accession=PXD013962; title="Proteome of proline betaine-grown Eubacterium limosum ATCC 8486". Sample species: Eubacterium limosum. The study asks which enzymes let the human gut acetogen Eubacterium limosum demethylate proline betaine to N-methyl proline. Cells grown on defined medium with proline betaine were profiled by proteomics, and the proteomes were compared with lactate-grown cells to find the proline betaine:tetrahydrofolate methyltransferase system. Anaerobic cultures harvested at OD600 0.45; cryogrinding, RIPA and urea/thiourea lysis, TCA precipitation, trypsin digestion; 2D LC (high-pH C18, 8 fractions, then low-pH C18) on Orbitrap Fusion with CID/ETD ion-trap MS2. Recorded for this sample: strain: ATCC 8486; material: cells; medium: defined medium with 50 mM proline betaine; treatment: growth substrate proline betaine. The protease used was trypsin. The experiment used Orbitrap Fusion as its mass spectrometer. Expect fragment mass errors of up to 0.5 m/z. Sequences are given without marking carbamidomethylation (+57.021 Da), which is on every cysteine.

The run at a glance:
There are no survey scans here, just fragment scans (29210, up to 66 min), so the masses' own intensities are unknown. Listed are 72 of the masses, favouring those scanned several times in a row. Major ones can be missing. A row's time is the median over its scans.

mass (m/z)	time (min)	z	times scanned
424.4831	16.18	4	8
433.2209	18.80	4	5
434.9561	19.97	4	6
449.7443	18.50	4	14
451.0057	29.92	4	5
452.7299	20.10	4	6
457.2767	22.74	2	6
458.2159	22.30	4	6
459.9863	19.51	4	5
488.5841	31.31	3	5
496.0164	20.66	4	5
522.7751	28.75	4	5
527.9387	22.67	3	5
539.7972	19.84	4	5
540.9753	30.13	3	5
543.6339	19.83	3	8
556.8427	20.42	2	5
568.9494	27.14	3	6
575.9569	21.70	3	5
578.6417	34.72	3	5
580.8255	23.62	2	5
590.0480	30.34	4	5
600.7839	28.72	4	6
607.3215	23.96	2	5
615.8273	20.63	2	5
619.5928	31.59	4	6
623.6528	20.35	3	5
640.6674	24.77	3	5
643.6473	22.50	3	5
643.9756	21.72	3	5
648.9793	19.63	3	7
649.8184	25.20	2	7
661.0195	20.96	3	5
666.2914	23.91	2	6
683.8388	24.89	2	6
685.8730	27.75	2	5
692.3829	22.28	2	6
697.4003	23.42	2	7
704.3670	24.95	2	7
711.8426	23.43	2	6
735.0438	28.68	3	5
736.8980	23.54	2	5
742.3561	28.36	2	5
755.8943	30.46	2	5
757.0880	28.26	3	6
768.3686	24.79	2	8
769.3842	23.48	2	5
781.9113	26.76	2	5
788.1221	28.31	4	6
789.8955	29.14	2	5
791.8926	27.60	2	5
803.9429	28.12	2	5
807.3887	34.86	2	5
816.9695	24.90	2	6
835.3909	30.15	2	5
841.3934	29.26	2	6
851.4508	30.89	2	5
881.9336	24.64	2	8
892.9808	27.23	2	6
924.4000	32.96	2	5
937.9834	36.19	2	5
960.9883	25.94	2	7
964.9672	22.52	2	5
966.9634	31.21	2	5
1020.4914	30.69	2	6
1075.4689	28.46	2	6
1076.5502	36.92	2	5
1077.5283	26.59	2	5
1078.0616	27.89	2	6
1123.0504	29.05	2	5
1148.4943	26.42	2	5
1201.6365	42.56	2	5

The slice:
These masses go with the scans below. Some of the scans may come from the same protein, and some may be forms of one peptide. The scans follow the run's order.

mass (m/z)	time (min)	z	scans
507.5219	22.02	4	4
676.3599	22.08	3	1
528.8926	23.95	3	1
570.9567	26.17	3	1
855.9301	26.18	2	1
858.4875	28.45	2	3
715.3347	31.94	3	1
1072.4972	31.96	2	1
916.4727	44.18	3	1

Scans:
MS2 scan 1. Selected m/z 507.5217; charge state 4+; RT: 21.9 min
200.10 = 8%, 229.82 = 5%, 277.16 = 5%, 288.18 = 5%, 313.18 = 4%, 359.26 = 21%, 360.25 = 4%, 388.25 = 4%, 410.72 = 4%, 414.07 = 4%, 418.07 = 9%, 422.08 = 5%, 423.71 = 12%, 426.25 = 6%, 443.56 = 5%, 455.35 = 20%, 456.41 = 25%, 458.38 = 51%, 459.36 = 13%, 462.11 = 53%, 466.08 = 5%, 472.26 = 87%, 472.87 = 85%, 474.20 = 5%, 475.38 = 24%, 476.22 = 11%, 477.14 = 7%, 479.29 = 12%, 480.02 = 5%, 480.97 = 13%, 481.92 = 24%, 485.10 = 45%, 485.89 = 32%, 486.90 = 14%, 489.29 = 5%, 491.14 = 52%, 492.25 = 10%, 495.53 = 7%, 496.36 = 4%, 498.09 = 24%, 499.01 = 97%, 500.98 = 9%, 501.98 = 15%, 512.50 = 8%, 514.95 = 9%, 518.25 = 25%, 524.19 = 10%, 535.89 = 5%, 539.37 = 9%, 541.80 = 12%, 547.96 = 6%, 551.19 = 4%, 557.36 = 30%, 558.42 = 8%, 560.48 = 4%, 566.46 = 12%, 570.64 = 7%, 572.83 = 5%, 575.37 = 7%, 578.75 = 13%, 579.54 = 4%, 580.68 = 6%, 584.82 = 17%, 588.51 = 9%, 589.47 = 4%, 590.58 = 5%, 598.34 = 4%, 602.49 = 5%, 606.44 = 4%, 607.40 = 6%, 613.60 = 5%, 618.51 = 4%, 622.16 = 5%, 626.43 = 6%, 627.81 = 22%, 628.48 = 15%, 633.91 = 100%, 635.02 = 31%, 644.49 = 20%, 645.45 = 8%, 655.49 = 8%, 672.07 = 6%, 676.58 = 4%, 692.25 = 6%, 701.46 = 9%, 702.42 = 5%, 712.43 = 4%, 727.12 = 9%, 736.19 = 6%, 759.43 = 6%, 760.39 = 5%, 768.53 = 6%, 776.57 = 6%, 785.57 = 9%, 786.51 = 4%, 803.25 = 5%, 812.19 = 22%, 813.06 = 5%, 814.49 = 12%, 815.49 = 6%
Sequences that fit:
* KFESGSLRPEHDSVVALR (0.99)
Source protein: DUF111 family protein (B2M23_11050, A0AAC9W3G2)
Labelled peaks: 288.18 = y2, 359.26 = y3, 360.25 = y3 isotope, 458.38 = y4, 459.36 = y4 isotope, 462.11 = b12^3, 491.14 = b13^3, 501.98 = b9^2, 524.19 = b14^3, 539.37 = y5-H2O, 557.36 = y5, 558.42 = y5 isotope, 566.46 = b10^2, 633.91 = y17^3, 644.49 = y6, 645.45 = y6 isotope, 785.57 = b14^2, 812.19 = y15^2

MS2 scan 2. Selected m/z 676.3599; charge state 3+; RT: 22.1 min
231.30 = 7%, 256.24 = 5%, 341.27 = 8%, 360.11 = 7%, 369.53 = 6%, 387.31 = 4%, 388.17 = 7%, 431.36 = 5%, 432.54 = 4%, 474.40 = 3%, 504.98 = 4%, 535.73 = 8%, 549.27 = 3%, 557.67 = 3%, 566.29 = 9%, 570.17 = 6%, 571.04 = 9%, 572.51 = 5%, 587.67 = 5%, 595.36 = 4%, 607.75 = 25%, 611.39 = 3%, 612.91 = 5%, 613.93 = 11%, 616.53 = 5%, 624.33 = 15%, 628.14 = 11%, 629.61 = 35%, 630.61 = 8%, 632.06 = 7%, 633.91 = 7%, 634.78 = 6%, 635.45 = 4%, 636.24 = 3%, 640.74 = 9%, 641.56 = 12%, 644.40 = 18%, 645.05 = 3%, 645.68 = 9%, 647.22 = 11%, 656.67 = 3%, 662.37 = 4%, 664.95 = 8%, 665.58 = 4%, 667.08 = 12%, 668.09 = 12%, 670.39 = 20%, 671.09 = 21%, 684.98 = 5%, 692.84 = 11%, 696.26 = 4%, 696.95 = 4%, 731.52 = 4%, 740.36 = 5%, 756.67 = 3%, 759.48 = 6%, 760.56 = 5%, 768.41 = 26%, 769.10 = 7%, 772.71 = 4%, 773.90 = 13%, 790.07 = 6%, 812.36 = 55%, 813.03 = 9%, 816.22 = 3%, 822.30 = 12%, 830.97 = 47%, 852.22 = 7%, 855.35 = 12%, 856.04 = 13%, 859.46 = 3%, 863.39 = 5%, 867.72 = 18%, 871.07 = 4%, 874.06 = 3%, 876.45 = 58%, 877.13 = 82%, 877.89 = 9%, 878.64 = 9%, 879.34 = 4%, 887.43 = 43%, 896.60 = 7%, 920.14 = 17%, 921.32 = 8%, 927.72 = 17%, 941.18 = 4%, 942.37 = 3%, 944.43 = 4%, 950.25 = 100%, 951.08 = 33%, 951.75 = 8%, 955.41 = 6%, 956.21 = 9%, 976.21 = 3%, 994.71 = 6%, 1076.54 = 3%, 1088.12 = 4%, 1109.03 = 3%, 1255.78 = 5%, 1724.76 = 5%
Same neutral mass as scan 1, in a different charge state and at about the same time. Recurring here: that scan's b10^2, y6 and y15^2.
Sequences that fit:
* KFESGSLRPEHDSVVALR (0.99)
Source protein: DUF111 family protein (B2M23_11050, A0AAC9W3G2)
Labelled peaks: 341.27 = y3-H2O, 388.17 = b3-NH3, 549.27 = b5, 566.29 = b10^2, 644.40 = y6, 670.39 = parent-H2O^3, 759.48 = y7, 768.41 = y14^2, 812.36 = y15^2, 867.72 = y16-H2O^2, 876.45 = y16^2, 887.43 = b8-H2O, 896.60 = y8, 950.25 = y17^2

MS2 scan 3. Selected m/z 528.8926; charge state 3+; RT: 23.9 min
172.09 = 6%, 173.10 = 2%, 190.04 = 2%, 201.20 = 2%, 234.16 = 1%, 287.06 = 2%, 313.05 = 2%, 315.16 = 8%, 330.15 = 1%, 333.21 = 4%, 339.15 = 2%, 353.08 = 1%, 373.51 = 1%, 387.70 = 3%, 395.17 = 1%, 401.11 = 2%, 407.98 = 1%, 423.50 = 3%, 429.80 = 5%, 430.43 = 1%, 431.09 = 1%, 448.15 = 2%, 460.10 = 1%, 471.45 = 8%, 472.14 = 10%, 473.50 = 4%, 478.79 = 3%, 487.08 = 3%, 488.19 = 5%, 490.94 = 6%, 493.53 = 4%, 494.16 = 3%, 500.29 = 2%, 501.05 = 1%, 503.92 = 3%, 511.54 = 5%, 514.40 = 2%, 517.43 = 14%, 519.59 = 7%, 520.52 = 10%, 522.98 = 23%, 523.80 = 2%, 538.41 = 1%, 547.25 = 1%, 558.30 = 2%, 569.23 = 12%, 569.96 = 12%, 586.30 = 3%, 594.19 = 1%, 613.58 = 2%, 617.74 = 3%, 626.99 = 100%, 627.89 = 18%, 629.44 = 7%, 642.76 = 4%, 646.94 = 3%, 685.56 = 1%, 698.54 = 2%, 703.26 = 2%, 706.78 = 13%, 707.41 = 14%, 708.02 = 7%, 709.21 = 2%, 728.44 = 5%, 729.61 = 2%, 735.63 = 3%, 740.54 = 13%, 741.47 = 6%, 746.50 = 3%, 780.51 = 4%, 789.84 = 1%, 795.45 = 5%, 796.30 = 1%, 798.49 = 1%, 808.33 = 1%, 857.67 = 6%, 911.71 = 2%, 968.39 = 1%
Sequences that fit:
* DGCDYEVEVYAHK (0.99)
Source protein: Uncharacterized protein (B2M23_05240, A0AAC9QSM9)
Labelled peaks: 315.16 = b3-H2O, 333.21 = b3, 423.50 = y7^2, 448.15 = b4, 522.98 = parent-H2O^3, 569.23 = y9^2, 626.99 = y10^2, 706.78 = y11^2, 746.50 = y6

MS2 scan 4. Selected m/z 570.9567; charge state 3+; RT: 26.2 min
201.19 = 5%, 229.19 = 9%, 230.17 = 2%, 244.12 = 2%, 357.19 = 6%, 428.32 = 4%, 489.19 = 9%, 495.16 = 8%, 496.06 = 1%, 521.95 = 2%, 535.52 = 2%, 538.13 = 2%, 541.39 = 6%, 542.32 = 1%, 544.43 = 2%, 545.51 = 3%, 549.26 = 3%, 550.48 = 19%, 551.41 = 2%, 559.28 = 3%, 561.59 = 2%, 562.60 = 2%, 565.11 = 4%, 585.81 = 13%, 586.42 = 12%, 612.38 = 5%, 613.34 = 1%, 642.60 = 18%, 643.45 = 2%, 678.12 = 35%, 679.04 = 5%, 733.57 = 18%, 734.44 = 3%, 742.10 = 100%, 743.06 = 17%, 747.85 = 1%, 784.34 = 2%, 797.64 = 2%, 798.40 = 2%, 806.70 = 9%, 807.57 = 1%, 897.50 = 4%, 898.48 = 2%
Sequences that fit:
* VEQAIAGELTSGGWHR (0.99)
Source protein: DUF111 family protein (B2M23_11050, A0AAC9W3G2)
Labelled peaks: 201.19 = a2, 229.19 = b2, 357.19 = b3, 428.32 = b4, 489.19 = y14-H2O^3, 495.16 = y14^3, 550.48 = y10^2 or b11^2, 565.11 = parent-H2O^3, 585.81 = y11^2, 642.60 = y12^2, 678.12 = y13^2, 742.10 = y14^2, 806.70 = y15^2

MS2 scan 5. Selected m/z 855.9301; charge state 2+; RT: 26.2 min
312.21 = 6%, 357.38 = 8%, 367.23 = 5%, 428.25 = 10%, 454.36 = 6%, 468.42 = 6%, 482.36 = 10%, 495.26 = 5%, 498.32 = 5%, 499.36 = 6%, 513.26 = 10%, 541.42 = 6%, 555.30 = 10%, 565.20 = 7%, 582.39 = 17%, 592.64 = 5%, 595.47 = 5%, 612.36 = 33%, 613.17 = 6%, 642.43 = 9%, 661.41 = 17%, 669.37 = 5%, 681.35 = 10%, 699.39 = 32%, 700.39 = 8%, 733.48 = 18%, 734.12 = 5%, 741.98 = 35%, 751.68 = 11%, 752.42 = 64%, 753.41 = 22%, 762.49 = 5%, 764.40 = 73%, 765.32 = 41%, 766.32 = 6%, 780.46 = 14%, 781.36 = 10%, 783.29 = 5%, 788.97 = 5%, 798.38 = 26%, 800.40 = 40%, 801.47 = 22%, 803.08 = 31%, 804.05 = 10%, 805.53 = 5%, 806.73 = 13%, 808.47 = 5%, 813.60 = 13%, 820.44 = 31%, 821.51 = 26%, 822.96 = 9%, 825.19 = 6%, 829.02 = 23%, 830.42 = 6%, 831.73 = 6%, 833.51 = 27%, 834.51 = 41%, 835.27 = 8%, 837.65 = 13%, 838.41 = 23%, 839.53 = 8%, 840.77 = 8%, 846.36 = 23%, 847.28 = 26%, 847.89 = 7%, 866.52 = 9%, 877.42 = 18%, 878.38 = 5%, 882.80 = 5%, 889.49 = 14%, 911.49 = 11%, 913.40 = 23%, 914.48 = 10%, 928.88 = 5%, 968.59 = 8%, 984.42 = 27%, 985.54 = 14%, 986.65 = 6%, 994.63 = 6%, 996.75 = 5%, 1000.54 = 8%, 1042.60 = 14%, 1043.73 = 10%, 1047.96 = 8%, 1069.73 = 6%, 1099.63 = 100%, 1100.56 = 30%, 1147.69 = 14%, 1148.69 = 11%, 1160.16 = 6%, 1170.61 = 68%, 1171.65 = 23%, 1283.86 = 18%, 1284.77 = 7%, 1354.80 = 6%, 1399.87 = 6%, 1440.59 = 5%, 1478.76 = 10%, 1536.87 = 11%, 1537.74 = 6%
The same neutral mass as scan 4, in a different charge state and at about the same time. The peaks in common include scan 4's b4, y12^2, y14^2 and y15^2.
Sequences that fit:
* VEQAIAGELTSGGWHR (0.99)
Source protein: DUF111 family protein (B2M23_11050, A0AAC9W3G2)
Labelled peaks: 312.21 = y2, 428.25 = b4, 498.32 = y3, 541.42 = b5, 555.30 = y4, 612.36 = y5 or b6, 642.43 = y12^2, 669.37 = b7, 681.35 = y6-H2O, 699.39 = y6, 700.39 = y6 isotope, 741.98 = y14^2, 780.46 = b8-H2O, 783.29 = y7-NH3, 798.38 = b8, 800.40 = y7, 801.47 = y7 isotope, 806.73 = y15^2, 847.28 = parent-H2O^2, 911.49 = b9, 913.40 = y8, 914.48 = y8 isotope, 994.63 = b10-H2O, 1042.60 = y9, 1043.73 = y9 isotope, 1099.63 = y10 or b11, 1170.61 = y11, 1171.65 = y11 isotope, 1354.80 = y13, 1399.87 = b14, 1536.87 = b15, 1537.74 = b15 isotope

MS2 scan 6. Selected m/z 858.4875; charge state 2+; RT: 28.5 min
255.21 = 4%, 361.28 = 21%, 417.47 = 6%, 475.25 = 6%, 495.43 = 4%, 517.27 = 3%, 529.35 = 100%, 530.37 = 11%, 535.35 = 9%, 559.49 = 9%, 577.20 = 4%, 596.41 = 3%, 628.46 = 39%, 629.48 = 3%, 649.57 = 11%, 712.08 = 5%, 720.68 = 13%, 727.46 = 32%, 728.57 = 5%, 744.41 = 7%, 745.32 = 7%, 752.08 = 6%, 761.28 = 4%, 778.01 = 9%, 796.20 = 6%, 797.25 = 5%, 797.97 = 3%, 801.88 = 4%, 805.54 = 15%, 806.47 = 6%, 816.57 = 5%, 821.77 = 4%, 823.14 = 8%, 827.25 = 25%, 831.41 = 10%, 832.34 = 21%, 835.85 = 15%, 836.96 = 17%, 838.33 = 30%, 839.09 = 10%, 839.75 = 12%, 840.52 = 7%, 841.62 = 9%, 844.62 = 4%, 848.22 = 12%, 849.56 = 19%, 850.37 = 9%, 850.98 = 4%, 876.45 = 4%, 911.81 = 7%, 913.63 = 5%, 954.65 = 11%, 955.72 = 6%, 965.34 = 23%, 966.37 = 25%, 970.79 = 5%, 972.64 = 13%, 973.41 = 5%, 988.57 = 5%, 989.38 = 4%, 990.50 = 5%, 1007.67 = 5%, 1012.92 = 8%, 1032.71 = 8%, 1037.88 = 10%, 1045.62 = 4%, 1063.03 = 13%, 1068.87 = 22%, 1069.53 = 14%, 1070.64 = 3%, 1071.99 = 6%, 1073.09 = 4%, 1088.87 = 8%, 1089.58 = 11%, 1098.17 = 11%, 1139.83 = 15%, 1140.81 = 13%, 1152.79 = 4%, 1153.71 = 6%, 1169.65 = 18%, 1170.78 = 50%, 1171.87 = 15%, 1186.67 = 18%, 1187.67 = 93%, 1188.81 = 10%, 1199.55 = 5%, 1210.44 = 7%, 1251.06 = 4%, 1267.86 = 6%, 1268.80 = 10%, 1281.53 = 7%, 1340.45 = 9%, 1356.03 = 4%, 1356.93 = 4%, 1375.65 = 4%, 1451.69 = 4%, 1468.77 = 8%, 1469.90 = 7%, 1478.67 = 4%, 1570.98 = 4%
Sequences that fit:
* LYTAGAANVQVVPAITK (0.99)
Source protein: DUF111 family protein (B2M23_11050, A0AAC9W3G2)
Labelled peaks: 361.28 = y3, 529.35 = y5, 530.37 = y5 isotope, 577.20 = b6, 628.46 = y6, 629.48 = y6 isotope, 720.68 = y15^2, 727.46 = y7, 728.57 = y7 isotope, 744.41 = b8-H2O, 849.56 = parent-H2O^2, 954.65 = y9, 955.72 = y9 isotope, 1139.83 = y11, 1140.81 = y11 isotope, 1169.65 = b12-H2O, 1187.67 = b12, 1188.81 = b12 isotope, 1267.86 = y13, 1468.77 = b15, 1469.90 = b15 isotope

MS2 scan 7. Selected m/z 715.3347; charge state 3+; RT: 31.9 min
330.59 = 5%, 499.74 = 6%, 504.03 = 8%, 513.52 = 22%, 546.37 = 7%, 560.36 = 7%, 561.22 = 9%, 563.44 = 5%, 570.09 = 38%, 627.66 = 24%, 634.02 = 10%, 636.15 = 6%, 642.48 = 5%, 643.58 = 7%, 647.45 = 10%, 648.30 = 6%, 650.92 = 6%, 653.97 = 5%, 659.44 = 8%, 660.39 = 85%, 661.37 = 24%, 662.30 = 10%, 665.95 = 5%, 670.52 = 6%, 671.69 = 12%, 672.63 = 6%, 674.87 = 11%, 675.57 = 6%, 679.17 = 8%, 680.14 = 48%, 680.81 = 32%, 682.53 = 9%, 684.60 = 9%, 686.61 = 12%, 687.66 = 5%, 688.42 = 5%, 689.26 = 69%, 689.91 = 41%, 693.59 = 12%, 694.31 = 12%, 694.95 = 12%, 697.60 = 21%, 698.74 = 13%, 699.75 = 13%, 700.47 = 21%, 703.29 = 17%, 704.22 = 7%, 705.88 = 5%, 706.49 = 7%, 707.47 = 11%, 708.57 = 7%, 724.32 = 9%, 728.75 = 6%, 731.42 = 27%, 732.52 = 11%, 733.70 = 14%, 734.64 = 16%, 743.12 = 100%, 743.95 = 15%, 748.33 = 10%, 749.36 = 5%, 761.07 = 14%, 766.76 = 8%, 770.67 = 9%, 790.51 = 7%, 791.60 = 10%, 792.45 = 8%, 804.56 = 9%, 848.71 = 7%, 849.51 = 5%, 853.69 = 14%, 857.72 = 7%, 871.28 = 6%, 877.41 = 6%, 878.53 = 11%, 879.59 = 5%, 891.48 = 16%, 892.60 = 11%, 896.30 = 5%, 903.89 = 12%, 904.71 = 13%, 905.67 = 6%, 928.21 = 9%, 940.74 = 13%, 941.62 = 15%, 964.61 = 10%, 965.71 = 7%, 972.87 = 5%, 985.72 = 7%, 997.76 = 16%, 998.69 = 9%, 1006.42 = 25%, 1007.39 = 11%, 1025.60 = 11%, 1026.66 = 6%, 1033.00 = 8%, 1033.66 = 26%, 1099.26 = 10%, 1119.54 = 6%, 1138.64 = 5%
Sequences that fit:
* NRPSYLFFIDCAPDSADR (0.99)
Source protein: DUF111 family protein (B2M23_11050, A0AAC9W3G2)
Labelled peaks: 513.52 = b8^2, 560.36 = y10^2, 563.44 = y5, 570.09 = b9^2, 627.66 = b10^2, 634.02 = y11^2, 660.39 = y6, 661.37 = y6 isotope, 707.47 = y12^2 or b11^2, 731.42 = y7 or b6, 743.12 = b12^2, 791.60 = b13^2, 878.53 = b7, 879.59 = b7 isotope, 891.48 = y8, 928.21 = b16^2, 1006.42 = y9, 1007.39 = y9 isotope, 1025.60 = b8, 1026.66 = b8 isotope, 1119.54 = y10, 1138.64 = b9

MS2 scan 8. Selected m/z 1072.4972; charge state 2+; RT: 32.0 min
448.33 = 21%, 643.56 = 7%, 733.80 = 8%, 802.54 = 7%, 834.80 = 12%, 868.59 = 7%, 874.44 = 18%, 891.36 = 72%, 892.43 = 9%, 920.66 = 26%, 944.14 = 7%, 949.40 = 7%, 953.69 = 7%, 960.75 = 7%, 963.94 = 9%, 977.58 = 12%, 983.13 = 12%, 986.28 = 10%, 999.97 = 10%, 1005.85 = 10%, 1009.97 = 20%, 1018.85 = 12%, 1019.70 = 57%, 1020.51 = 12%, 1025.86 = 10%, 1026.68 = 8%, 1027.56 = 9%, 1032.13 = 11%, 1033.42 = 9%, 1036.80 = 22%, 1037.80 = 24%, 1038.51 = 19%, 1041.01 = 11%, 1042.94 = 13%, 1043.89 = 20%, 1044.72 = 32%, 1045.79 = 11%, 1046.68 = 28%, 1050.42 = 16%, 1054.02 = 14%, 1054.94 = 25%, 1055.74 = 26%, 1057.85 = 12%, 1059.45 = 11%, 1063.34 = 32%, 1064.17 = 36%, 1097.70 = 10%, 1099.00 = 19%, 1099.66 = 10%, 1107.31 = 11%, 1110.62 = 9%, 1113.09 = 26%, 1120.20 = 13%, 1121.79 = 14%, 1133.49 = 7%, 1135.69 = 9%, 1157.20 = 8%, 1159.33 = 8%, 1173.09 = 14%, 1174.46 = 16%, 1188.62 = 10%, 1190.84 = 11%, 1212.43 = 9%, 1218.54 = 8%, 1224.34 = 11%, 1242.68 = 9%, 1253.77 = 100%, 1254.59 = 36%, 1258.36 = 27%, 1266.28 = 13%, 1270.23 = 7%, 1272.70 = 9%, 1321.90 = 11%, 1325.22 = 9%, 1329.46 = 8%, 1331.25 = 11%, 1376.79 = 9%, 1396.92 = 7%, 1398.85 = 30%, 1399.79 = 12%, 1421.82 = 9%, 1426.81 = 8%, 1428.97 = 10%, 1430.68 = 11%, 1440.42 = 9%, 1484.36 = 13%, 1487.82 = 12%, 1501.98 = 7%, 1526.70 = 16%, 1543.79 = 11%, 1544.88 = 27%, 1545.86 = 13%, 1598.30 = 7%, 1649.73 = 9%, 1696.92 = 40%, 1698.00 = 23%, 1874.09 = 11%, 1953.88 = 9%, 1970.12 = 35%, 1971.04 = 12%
Sequences that fit:
* NRPSYLFFIDCAPDSADR (0.99)
Source protein: DUF111 family protein (B2M23_11050, A0AAC9W3G2)
Labelled peaks: 448.33 = y4, 643.56 = y6-NH3, 874.44 = y8-NH3, 891.36 = y8, 892.43 = y8 isotope, 1063.34 = parent-H2O^2, 1253.77 = b10, 1254.59 = b10 isotope, 1526.70 = y13, 1696.92 = b14, 1698.00 = b14 isotope, 1874.09 = y16, 1970.12 = b17, 1971.04 = b17 isotope

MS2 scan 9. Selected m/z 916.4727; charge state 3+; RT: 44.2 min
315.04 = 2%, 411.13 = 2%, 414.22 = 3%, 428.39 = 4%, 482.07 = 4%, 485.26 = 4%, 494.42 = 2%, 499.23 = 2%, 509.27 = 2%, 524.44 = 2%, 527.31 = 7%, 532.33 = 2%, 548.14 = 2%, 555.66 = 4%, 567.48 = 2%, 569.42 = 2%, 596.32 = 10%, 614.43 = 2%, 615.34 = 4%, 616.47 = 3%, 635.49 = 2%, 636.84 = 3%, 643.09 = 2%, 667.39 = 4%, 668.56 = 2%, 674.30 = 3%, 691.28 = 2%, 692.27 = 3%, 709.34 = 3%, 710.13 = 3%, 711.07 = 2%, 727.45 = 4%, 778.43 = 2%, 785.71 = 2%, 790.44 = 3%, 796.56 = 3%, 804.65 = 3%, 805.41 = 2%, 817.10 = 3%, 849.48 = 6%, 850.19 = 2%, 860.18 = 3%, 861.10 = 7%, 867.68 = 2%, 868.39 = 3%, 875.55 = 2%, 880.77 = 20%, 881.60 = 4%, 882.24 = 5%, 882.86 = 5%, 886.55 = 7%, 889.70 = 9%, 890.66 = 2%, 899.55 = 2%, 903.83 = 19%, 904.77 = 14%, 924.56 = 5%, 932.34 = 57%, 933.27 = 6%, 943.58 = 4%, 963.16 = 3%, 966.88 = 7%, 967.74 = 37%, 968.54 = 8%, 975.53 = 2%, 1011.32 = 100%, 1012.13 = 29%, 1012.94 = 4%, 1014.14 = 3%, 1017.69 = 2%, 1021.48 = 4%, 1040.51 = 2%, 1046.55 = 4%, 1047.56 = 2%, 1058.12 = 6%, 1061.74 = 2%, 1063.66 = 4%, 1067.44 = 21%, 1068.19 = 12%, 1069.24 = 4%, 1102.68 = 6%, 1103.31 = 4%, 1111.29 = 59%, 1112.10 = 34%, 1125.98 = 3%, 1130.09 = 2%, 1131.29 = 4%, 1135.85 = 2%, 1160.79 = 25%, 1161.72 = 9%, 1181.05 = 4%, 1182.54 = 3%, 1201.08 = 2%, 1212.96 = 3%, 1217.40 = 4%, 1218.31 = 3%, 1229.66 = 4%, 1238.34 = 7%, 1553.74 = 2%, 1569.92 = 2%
Sequences that fit:
* IGEQVSLSAGGPVYEVDQLLHNFFK (0.99)
Source protein: Uncharacterized protein (B2M23_05240, A0AAC9QSM9)
Labelled peaks: 428.39 = b4, 509.27 = b5-H2O, 527.31 = b5, 596.32 = b6-H2O, 692.27 = y5, 709.34 = b7-H2O, 727.45 = b7, 903.83 = y15^2, 924.56 = b10-H2O, 932.34 = y16^2, 967.74 = y17^2, 1011.32 = y18^2, 1046.55 = y8, 1047.56 = y8 isotope, 1067.44 = y19^2, 1111.29 = y20^2, 1160.79 = y21^2

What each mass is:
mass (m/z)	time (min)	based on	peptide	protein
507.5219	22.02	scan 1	KFESGSLRPEHDSVVALR	DUF111 family protein (A0AAC9W3G2)
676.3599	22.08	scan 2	KFESGSLRPEHDSVVALR	DUF111 family protein (A0AAC9W3G2)
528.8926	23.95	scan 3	DGCDYEVEVYAHK	Uncharacterized protein (A0AAC9QSM9)
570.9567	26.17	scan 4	VEQAIAGELTSGGWHR	DUF111 family protein (A0AAC9W3G2)
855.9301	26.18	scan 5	VEQAIAGELTSGGWHR	DUF111 family protein (A0AAC9W3G2)
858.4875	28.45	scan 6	LYTAGAANVQVVPAITK	DUF111 family protein (A0AAC9W3G2)
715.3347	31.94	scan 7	NRPSYLFFIDCAPDSADR	DUF111 family protein (A0AAC9W3G2)
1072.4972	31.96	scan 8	NRPSYLFFIDCAPDSADR	DUF111 family protein (A0AAC9W3G2)
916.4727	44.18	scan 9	IGEQVSLSAGGPVYEVDQLLHNFFK	Uncharacterized protein (A0AAC9QSM9)

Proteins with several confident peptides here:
- Scans 1, 2, 4, 5, 6, 7 and 8: 4 peptides of DUF111 family protein (B2M23_11050, A0AAC9W3G2). These scans cover residues 30-46, 48-81 and 115-132 of its 166 residues.
- Scans 3 and 9: 2 peptides of Uncharacterized protein (B2M23_05240, A0AAC9QSM9). These scans cover residues 29-66 of its 68 residues.